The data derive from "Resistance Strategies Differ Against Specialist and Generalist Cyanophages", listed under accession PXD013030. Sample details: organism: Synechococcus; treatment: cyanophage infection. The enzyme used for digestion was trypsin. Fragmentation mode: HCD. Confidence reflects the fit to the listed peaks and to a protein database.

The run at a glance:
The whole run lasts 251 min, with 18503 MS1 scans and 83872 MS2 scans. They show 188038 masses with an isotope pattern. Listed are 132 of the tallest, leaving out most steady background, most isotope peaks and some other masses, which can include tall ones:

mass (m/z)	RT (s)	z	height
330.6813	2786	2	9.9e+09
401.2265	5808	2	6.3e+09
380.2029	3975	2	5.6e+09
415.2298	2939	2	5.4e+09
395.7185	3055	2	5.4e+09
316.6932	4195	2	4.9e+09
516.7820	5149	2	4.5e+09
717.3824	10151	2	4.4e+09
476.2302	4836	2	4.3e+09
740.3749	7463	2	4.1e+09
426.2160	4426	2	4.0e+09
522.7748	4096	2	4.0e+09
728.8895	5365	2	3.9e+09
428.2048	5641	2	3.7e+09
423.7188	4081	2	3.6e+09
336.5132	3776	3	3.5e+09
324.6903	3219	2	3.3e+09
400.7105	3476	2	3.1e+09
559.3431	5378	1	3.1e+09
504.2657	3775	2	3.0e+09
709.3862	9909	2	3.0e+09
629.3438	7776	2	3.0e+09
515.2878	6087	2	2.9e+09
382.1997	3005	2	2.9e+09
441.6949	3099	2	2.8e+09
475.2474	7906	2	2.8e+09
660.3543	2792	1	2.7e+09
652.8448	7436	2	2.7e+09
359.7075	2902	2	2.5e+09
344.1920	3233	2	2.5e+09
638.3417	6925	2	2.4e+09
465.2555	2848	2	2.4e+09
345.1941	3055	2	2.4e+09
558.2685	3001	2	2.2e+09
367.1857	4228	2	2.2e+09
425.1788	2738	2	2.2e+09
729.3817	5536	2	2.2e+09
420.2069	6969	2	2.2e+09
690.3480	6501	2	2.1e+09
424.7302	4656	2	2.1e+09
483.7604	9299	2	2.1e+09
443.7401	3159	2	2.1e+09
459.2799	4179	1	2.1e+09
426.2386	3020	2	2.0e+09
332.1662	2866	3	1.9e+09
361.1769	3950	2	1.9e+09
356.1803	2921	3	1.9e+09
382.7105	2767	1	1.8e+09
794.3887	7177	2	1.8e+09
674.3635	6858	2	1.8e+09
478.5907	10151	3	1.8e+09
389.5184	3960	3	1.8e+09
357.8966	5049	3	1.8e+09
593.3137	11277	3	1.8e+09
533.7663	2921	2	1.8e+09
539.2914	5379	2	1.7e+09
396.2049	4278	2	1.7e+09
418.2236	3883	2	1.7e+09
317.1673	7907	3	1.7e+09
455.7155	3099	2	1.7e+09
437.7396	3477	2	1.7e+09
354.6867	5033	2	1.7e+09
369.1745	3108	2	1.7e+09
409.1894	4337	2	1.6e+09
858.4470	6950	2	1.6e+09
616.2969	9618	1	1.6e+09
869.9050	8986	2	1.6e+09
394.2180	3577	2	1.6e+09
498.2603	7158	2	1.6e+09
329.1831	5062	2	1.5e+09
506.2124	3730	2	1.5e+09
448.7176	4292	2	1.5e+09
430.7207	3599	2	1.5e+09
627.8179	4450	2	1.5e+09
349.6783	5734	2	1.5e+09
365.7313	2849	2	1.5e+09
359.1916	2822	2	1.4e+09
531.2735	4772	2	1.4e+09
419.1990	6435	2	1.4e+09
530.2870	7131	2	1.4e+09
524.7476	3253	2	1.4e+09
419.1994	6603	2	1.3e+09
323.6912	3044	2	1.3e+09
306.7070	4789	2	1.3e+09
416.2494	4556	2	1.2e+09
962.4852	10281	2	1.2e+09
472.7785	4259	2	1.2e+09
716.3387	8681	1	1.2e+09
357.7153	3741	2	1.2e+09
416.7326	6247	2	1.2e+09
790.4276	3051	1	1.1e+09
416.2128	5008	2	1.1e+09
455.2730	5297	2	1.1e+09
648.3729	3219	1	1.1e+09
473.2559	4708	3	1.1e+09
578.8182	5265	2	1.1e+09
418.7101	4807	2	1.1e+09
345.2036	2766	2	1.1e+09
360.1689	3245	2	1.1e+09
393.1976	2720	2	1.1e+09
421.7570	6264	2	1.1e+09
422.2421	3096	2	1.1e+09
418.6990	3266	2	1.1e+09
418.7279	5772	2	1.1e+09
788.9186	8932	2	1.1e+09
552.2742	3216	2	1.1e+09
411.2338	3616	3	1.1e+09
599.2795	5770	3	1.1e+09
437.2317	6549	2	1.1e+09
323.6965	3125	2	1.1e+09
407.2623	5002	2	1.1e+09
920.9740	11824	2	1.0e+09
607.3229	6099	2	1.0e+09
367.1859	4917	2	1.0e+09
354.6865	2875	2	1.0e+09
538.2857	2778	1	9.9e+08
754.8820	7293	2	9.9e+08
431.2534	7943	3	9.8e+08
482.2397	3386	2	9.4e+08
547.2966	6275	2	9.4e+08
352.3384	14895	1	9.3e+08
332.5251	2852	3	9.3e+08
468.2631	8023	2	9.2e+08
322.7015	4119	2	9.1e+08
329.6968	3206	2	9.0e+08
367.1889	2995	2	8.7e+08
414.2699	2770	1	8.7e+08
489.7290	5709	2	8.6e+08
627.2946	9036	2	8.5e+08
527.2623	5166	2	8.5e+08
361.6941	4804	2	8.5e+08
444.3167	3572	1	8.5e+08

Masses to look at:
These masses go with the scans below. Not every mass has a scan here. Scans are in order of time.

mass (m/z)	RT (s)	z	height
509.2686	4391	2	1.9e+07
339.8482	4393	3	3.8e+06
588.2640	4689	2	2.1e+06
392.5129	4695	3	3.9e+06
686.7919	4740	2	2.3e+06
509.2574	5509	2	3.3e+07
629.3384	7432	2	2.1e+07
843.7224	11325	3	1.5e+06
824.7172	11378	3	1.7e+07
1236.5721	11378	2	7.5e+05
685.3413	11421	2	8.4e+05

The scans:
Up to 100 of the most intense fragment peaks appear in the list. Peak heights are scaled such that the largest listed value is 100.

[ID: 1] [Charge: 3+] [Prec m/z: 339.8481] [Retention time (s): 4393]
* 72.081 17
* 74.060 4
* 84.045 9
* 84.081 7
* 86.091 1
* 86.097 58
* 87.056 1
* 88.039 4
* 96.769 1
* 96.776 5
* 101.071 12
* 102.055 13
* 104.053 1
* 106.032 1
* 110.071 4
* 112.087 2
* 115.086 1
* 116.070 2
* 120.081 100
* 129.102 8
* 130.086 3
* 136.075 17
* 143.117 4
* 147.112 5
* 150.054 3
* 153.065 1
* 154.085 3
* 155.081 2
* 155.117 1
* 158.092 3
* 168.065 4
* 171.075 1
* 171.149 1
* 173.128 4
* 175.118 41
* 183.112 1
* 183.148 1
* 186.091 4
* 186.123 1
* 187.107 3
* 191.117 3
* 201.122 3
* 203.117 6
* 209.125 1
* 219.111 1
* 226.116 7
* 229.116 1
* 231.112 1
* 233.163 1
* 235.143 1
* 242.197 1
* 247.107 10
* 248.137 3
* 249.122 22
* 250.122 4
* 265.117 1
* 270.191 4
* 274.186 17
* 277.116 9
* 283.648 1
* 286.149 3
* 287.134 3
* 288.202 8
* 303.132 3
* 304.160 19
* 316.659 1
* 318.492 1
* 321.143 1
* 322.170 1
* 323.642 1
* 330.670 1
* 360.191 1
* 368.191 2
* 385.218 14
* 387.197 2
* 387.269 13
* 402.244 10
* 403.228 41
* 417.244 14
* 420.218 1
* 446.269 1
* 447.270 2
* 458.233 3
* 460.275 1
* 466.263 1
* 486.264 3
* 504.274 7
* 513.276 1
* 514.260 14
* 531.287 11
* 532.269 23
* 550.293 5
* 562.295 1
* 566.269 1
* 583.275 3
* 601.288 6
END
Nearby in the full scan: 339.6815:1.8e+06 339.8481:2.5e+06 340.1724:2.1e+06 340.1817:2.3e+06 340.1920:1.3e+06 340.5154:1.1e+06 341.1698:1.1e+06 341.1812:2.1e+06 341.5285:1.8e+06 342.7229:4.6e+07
Hits:
1) RLDESLER	confident, 99%
Labelled peaks:
84.045,imm. E-H2O
86.097,imm. L/I
88.039,imm. D
102.055,imm. E
112.087,imm. R-NH3
158.092,y1-NH3
175.118,y1
209.125,y3^2
242.197,a2
249.122,b4-NH3^2
270.191,b2
286.149,y2-H2O
287.134,y2-NH3
304.160,y2
368.191,b3-NH3
385.218,b3
417.244,y3
486.264,y4-H2O
504.274,y4
514.260,b4
583.275,b5-H2O
601.288,b5

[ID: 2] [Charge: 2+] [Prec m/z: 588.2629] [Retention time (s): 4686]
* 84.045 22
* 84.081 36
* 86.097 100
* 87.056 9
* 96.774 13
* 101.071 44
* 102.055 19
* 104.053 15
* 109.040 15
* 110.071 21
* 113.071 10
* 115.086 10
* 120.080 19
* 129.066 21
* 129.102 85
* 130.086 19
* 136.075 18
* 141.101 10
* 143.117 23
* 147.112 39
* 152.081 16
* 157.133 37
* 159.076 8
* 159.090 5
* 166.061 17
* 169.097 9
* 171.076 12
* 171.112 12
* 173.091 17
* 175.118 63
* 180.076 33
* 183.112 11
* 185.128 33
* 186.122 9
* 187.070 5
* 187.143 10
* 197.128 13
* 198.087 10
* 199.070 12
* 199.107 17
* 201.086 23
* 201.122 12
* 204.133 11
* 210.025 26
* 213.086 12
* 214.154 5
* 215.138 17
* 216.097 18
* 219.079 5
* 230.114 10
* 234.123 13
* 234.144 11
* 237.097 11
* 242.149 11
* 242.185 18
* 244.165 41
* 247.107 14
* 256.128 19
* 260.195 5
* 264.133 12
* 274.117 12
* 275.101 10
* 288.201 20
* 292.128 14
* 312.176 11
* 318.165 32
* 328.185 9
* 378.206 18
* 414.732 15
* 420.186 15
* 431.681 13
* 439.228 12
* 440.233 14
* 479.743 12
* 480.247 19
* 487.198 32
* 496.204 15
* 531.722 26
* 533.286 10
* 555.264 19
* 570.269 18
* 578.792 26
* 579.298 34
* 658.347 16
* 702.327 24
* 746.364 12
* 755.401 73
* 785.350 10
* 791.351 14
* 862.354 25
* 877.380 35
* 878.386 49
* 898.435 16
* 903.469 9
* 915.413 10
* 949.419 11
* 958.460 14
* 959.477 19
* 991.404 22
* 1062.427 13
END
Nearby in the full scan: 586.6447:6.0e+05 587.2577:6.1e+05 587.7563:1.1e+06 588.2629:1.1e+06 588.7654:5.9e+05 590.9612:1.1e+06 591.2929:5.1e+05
Hits:
1) LAEC[+57.0215]FDQHR	confident, 99%
Labelled peaks:
84.045,imm. E-H2O
86.097,imm. L/I
101.071,imm. Q
102.055,imm. E
110.071,imm. H
120.080,imm. F
157.133,a2
175.118,y1
185.128,b2
312.176,y2
431.681,y6^2
440.233,y3
487.198,y7-H2O^2
496.204,y7^2
531.722,y8^2
555.264,y4
702.327,y5
862.354,y6
991.404,y7
1062.427,y8

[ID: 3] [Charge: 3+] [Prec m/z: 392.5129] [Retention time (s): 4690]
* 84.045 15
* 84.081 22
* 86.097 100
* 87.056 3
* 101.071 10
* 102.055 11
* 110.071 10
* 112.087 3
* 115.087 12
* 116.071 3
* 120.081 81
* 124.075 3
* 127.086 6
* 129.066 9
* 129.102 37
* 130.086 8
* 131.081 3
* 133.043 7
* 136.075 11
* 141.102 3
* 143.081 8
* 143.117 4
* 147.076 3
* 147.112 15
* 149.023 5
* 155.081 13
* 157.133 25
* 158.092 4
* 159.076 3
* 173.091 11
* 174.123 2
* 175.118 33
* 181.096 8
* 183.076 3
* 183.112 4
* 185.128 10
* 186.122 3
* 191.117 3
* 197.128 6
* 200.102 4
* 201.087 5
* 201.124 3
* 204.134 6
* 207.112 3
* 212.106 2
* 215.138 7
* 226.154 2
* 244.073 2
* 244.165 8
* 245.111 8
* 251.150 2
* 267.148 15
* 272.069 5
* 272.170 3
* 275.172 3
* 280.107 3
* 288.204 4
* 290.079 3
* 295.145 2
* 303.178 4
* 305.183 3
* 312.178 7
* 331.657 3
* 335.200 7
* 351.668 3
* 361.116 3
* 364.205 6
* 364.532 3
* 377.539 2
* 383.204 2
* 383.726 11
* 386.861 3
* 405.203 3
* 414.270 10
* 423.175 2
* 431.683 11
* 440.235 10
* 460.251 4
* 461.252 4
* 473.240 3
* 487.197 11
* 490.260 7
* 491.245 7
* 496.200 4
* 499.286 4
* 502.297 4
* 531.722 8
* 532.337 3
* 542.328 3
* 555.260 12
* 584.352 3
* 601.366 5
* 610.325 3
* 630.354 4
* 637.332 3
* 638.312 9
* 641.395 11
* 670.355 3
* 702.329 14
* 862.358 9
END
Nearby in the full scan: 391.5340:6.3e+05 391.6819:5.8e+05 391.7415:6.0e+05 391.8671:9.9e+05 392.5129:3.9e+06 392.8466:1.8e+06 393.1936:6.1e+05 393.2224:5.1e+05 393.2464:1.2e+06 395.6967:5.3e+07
The same neutral mass as scan 2, in a different charge state and at about the same time. The peaks in common include that scan's y2, y3, y4, y5, y6, y6^2, y7^2 and y8^2.
Hits:
1) LAEC[+57.0215]FDQHR	confident, 99%
Labelled peaks:
84.045,imm. E-H2O
86.097,imm. L/I
101.071,imm. Q
102.055,imm. E
110.071,imm. H
112.087,imm. R-NH3
120.081,imm. F
133.043,imm. C(cam)
157.133,a2
158.092,y1-NH3
173.091,internal AE-CO
175.118,y1
183.076,internal AE-H2O
185.128,b2
201.087,internal AE
212.106,y3-NH3^2
272.069,internal EC[+57.0215]-H2O
290.079,internal EC[+57.0215]
312.178,y2
351.668,y5^2
361.116,internal AEC[+57.0215]
431.683,y6^2
440.235,y3
487.197,y7-H2O^2
496.200,y7^2
531.722,y8^2
555.260,y4
702.329,y5
862.358,y6

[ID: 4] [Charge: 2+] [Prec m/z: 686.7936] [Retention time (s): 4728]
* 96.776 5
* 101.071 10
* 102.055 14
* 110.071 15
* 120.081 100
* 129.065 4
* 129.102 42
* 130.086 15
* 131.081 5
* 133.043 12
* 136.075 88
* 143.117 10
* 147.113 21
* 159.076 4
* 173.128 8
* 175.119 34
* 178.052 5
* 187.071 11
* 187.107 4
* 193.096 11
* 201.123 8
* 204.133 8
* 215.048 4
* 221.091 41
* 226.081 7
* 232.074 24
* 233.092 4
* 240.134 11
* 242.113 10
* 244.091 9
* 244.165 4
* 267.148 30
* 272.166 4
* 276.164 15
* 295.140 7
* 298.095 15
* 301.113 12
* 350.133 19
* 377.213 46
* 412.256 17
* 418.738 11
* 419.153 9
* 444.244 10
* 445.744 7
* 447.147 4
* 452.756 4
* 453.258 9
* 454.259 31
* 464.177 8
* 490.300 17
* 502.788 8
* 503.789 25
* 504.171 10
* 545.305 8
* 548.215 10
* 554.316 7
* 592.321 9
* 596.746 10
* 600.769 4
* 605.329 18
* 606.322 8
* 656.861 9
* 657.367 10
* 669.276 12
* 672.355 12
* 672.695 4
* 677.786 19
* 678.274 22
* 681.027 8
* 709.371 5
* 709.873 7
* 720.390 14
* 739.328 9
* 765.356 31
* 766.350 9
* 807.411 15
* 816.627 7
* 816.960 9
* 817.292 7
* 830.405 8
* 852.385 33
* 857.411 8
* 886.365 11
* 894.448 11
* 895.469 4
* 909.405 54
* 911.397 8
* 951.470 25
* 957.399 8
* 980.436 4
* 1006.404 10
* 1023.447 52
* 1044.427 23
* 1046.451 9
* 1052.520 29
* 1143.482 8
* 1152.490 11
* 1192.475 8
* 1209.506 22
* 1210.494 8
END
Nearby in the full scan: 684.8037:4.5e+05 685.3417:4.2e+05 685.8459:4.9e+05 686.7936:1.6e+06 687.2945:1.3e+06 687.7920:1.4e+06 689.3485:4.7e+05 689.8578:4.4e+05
Hits:
1) YGENGSC[+57.0215]DITTR	confident, 99%
Labelled peaks:
102.055,imm. E
133.043,imm. C(cam)
136.075,imm. Y
175.119,y1
193.096,a2
221.091,b2
276.164,y2
301.113,internal GEN
350.133,b3
377.213,y3
447.147,b4-NH3
464.177,b4
490.300,y4
504.171,b5-NH3
596.746,y11-NH3^2
605.329,y5
677.786,parent-H2O^2
678.274,parent-NH3^2
765.356,y6
852.385,y7
909.405,y8
1023.447,y9
1152.490,y10
1192.475,y11-NH3
1209.506,y11

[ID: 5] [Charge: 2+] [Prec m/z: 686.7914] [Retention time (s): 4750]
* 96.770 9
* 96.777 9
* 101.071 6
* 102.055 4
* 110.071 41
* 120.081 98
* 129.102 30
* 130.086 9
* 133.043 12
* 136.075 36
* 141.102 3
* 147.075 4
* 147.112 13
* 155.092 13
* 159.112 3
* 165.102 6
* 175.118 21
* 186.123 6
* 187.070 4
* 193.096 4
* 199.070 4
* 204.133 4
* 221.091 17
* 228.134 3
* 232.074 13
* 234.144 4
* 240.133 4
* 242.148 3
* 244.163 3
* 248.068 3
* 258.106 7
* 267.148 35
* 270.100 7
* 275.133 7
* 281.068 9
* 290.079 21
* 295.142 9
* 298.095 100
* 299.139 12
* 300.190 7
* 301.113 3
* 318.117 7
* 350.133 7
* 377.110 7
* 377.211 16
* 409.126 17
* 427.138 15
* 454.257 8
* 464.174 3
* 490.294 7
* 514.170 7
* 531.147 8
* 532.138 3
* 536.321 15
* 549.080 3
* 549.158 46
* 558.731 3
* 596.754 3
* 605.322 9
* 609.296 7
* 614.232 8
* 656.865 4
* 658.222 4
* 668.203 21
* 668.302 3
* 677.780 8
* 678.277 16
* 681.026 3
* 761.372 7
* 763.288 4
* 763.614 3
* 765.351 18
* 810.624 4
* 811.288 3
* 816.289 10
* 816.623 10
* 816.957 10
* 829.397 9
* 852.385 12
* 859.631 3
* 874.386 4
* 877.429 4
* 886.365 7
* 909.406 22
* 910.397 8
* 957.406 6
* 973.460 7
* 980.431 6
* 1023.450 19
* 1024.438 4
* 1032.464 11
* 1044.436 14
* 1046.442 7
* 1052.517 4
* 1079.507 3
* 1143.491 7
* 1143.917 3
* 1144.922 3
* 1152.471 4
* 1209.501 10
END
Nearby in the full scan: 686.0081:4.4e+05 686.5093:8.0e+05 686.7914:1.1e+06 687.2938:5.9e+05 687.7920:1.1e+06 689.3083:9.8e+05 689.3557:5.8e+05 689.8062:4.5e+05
The same precursor as scan 4 and at about the same time. The peaks in common include scan 4's y3, y4, y5, y6, y7, y8, y9 and y11.
Hits:
1) YGENGSC[+57.0215]DITTR	confident, 99%
Labelled peaks:
102.055,imm. E
133.043,imm. C(cam)
136.075,imm. Y
175.118,y1
193.096,a2
221.091,b2
301.113,internal GEN
350.133,b3
377.211,y3
464.174,b4
490.294,y4
605.322,y5
677.780,parent-H2O^2
678.277,parent-NH3^2
765.351,y6
852.385,y7
909.406,y8
1023.450,y9
1209.501,y11

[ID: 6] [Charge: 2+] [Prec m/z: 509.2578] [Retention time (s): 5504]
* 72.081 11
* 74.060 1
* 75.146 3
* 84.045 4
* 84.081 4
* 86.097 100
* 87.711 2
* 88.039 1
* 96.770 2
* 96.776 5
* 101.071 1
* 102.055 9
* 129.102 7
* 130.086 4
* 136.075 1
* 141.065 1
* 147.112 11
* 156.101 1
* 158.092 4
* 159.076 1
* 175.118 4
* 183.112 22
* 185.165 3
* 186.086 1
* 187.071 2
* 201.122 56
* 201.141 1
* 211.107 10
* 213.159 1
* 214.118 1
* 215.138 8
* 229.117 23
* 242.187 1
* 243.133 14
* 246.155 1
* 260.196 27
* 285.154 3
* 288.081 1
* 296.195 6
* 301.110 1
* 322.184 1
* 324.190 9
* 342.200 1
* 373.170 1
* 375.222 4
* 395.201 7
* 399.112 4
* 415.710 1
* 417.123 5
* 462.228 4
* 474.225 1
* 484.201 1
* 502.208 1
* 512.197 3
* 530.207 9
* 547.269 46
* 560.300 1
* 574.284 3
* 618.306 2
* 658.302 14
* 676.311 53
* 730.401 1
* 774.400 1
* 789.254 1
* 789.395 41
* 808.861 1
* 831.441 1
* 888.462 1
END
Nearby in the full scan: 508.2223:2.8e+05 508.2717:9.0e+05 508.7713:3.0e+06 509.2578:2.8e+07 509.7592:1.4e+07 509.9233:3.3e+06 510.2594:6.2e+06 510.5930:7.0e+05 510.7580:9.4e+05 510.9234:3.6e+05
Hits:
1) EVIEGDDLK	confident, 99%
Labelled peaks:
72.081,imm. V
84.045,imm. E-H2O
84.081,imm. K-NH3
86.097,imm. L/I
88.039,imm. D
102.055,a1
129.102,y1-H2O
130.086,y1-NH3
147.112,y1
159.076,internal EG-CO
185.165,internal VI-CO
187.071,internal EG
201.122,a2
211.107,b2-H2O
213.159,internal VI
215.138,internal IE-CO
229.117,b2
242.187,y2-H2O
243.133,internal IE
260.196,y2
288.081,internal GDD
324.190,b3-H2O
342.200,b3
375.222,y3
395.201,y7^2
417.123,internal EGDD
547.269,y5
658.302,y6-H2O
676.311,y6
789.395,y7
888.462,y8

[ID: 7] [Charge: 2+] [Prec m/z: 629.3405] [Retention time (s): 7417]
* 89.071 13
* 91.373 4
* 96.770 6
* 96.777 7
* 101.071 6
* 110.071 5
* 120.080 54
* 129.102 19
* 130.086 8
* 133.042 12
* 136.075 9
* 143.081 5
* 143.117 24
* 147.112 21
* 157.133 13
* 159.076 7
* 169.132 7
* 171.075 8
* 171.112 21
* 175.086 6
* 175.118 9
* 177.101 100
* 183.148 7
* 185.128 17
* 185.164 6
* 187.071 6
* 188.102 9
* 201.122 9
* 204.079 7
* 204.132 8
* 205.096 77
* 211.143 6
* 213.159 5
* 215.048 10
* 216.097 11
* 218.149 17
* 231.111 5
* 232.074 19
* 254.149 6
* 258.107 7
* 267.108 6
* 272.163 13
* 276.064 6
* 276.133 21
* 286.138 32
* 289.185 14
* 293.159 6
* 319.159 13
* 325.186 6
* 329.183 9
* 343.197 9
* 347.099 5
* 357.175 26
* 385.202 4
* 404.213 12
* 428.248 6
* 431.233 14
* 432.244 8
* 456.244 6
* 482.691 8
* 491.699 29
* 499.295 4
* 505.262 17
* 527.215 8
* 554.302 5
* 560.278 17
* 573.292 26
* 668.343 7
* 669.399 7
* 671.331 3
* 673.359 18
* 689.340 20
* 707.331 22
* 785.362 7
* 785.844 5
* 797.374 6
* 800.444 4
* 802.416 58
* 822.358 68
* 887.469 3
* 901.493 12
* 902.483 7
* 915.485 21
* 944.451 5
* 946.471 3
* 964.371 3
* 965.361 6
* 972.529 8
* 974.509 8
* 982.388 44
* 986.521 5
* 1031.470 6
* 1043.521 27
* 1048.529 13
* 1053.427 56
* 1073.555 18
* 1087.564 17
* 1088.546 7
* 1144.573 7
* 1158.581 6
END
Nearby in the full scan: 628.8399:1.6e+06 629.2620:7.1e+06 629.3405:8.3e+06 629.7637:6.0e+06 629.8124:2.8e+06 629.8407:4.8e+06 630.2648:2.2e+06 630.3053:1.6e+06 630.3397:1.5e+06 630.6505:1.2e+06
Hits:
1) VADAVIEQLN[+0.9840]GK	confident, 99%
Labelled peaks:
101.071,imm. Q
129.102,y1-H2O
130.086,y1-NH3
143.117,a2
147.112,y1
171.112,b2
204.132,y2
258.107,internal ADA
286.138,b3
319.159,y3
329.183,a4
357.175,b4
428.248,a5
432.244,y4
456.244,b5
671.331,y6-H2O
689.340,y6
802.416,y7
901.493,y8
972.529,y9
1087.564,y10
1158.581,y11

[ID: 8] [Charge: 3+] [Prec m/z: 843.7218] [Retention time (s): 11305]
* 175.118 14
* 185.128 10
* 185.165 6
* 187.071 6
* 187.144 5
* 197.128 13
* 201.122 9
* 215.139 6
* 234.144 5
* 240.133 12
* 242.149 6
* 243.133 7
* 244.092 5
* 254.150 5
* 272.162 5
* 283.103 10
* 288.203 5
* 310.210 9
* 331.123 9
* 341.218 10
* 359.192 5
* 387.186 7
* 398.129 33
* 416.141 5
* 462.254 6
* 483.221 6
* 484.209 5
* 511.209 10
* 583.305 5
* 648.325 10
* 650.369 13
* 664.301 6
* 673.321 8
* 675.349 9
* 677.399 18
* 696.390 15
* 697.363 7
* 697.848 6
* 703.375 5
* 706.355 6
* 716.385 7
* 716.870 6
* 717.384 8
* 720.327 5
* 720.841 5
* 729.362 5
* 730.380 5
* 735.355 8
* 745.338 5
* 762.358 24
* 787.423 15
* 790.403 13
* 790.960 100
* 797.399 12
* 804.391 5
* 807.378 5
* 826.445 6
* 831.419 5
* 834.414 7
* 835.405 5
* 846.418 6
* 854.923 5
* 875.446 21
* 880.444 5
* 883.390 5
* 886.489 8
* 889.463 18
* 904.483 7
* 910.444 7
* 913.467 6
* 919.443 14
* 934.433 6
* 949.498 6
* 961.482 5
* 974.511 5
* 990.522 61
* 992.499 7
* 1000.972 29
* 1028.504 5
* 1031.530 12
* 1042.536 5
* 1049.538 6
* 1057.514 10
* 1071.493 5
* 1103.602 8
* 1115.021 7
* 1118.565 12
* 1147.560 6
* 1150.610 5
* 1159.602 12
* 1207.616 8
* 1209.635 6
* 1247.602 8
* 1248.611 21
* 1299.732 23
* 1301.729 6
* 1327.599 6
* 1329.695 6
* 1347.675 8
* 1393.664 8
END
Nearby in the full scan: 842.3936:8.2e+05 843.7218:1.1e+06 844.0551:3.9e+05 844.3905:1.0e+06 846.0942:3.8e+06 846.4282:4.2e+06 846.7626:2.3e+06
Hits:
1) EGNDLYEEFK[+57.0215]ESGVINADDLSK	probable, 85%
Labelled peaks:
187.071,b2
234.144,y2
283.103,b3-H2O
398.129,b4-H2O
416.141,b4
462.254,y4
511.209,b5-H2O
648.325,y6
716.870,y13^2
745.338,y7-NH3
762.358,y7
790.403,y14^2
846.418,y15-NH3^2
854.923,y15^2
875.446,y8
910.444,y16-H2O^2
919.443,y16^2
974.511,y9
1000.972,y17^2
1031.530,y10
1057.514,y18^2
1115.021,y19^2
1118.565,y11
1247.602,y12

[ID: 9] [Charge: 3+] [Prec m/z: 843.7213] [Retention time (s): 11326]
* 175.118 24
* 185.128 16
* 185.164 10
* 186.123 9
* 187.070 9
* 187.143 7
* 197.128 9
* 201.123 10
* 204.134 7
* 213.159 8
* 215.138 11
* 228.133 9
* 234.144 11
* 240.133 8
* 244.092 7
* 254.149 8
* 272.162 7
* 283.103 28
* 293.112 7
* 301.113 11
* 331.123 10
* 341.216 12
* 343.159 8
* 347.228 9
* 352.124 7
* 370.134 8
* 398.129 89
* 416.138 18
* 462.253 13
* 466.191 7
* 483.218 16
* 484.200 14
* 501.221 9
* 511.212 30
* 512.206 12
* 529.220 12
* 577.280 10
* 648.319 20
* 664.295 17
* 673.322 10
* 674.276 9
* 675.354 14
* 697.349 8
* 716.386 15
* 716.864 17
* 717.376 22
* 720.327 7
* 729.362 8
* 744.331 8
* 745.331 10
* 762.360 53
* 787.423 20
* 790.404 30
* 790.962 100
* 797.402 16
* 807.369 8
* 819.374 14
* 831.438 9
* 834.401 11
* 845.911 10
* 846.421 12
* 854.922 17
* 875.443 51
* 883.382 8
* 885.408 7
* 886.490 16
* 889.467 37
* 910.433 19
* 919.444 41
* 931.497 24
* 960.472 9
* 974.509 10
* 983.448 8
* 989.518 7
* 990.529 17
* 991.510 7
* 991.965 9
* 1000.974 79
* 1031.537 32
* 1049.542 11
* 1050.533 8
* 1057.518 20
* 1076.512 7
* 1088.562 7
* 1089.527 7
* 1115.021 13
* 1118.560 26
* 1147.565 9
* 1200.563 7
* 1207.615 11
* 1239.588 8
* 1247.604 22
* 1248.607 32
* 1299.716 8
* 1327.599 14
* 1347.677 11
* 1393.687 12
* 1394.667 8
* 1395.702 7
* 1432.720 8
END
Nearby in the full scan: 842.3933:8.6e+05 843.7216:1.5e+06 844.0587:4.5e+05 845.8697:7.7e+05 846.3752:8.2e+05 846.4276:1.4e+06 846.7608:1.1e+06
The same precursor as scan 8 and at about the same time. Recurring here: scan 8's y12, y13^2, y14^2, y15^2, y16^2, y17^2, y18^2 and y19^2.
Hits:
1) EGNDLYEEFK[+57.0215]ESGVINADDLSK	probable, 90%
Labelled peaks:
185.164,internal VI-CO
187.070,b2
201.123,internal LS
213.159,internal VI
228.133,internal IN
234.144,y2
283.103,b3-H2O
293.112,internal YE
301.113,b3
343.159,internal NDL
347.228,y3
398.129,b4-H2O
416.138,b4
462.253,y4
511.212,b5-H2O
529.220,b5
577.280,y5
648.319,y6
674.276,b6-H2O
716.864,y13^2
745.331,y7-NH3
762.360,y7
790.404,y14^2
845.911,y15-H2O^2
854.922,y15^2
875.443,y8
910.433,y16-H2O^2
919.444,y16^2
974.509,y9
991.965,y17-H2O^2
1000.974,y17^2
1031.537,y10
1057.518,y18^2
1115.021,y19^2
1118.560,y11
1200.563,y21^2
1247.604,y12
1248.607,y12 M+1
1432.720,y13

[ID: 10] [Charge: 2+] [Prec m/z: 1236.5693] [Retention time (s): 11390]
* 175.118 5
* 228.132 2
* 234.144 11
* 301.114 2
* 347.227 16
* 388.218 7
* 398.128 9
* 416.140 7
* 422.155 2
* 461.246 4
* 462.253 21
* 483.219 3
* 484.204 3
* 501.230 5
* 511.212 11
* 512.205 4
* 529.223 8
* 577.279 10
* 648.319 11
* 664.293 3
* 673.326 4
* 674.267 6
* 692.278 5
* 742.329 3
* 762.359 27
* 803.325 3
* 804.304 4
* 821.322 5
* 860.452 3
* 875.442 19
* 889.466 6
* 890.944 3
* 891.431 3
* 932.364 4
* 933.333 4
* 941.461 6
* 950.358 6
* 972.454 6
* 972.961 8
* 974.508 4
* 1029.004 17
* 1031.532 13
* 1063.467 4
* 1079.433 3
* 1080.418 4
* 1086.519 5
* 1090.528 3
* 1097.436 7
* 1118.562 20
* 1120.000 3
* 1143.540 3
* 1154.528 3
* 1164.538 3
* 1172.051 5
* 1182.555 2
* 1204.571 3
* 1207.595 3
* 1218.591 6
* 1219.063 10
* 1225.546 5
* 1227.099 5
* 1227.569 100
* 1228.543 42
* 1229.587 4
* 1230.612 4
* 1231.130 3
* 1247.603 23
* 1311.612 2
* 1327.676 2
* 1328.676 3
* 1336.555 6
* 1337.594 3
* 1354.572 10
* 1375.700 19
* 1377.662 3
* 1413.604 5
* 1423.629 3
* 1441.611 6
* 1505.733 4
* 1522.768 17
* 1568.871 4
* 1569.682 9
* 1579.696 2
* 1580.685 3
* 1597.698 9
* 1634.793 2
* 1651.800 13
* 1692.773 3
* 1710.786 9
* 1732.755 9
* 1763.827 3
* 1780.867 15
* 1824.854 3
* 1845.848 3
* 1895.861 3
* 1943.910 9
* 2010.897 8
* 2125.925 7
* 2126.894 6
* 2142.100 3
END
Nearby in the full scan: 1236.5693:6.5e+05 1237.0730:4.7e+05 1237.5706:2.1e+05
Against scan 9, this peptide measures about 57.02 Da lighter. Recurring here: scan 9's y5, y6, y7, y8, y9, y10, y11 and y12. Shifted by that mass, divided by the ion's charge: scan 9's y13 to 1375.700, y16^2 to 890.944, y17^2 to 972.454, y18^2 to 1029.004, y19^2 to 1086.519.
Hits:
1) EGNDLYEEFKESGVINADDLSK	confident, 99%
Labelled peaks:
228.132,internal IN
234.144,y2
301.114,b3
347.227,y3
398.128,b4-H2O
416.140,b4
422.155,internal YEE
462.253,y4
501.230,a5
511.212,b5-H2O
512.205,b5-NH3
529.223,b5
577.279,y5
648.319,y6
664.293,a6
674.267,b6-H2O
692.278,b6
762.359,y7
803.325,b7-H2O
804.304,b7-NH3
821.322,b7
875.442,y8
890.944,y16^2
932.364,b8-H2O
933.333,b8-NH3
950.358,b8
972.454,y17^2
972.961,y17^2 M+1
974.508,y9
1029.004,y18^2
1031.532,y10
1063.467,b19^2
1079.433,b9-H2O
1080.418,b9-NH3
1086.519,y19^2
1097.436,b9
1118.562,y11
1120.000,b20^2
1143.540,y20^2
1154.528,b21-H2O^2
1172.051,y21^2
1225.546,b10
1227.569,parent-H2O^2
1229.587,y12-H2O
1247.603,y12
1336.555,b11-H2O
1354.572,b11
1375.700,y13
1413.604,a12
1441.611,b12
1505.733,y14-NH3
1522.768,y14
1579.696,b14-H2O
1580.685,b14-NH3
1597.698,b14
1634.793,y15-NH3
1651.800,y15
1692.773,b15-H2O
1710.786,b15
1763.827,y16-NH3
1780.867,y16
1895.861,b17
1943.910,y17
2010.897,b18
2125.925,b19

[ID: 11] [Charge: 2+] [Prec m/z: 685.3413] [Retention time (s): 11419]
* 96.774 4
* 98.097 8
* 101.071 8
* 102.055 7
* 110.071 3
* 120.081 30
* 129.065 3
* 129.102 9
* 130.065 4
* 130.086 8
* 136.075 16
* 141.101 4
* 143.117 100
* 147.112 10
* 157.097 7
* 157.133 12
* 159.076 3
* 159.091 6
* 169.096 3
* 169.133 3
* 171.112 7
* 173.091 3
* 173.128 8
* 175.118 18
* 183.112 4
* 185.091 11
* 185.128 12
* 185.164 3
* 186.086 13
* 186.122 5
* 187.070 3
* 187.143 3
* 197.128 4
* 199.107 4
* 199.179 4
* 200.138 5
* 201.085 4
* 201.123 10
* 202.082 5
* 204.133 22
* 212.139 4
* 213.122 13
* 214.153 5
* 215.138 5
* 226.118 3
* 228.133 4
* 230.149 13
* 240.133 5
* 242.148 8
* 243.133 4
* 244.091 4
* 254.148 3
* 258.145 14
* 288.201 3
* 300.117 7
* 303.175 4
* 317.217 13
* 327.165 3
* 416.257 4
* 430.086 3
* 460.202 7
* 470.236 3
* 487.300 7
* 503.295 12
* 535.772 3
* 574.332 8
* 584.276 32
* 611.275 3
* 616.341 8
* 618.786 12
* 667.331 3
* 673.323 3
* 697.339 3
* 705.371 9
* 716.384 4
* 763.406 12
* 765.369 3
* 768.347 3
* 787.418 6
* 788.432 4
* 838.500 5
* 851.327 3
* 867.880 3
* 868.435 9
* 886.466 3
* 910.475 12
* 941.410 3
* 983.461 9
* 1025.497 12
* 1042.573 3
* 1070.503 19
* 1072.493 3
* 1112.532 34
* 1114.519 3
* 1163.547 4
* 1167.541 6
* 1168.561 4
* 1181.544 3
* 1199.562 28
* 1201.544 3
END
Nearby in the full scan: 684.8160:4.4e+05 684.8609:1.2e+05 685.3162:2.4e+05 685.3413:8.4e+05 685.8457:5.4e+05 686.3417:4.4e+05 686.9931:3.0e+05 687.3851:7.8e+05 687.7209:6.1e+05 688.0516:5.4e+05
Hits:
1) [+57.0215]-ISSDFFEALQR	likely, 80%
Labelled peaks:
101.071,imm. Q
102.055,imm. E
120.081,imm. F
143.117,a1
171.112,b1
175.118,y1
230.149,a2
240.133,b2-H2O
258.145,b2
303.175,y2
327.165,b3-H2O
416.257,y3
460.202,b4
487.300,y4
616.341,y5
763.406,y6
910.475,y7
1025.497,y8
1112.532,y9
1181.544,y10-H2O
1199.562,y10

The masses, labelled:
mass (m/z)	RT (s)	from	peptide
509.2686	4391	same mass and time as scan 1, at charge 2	RLDESLER
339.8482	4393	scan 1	RLDESLER
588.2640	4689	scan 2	LAEC[+57.0215]FDQHR
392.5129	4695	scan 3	LAEC[+57.0215]FDQHR
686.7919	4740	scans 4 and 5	YGENGSC[+57.0215]DITTR
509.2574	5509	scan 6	EVIEGDDLK
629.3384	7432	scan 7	VADAVIEQLN[+0.9840]GK
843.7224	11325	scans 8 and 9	EGNDLYEEFK[+57.0215]ESGVINADDLSK
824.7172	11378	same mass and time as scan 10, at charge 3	EGNDLYEEFKESGVINADDLSK
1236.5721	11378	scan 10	EGNDLYEEFKESGVINADDLSK
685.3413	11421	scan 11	[+57.0215]-ISSDFFEALQR (uncertain)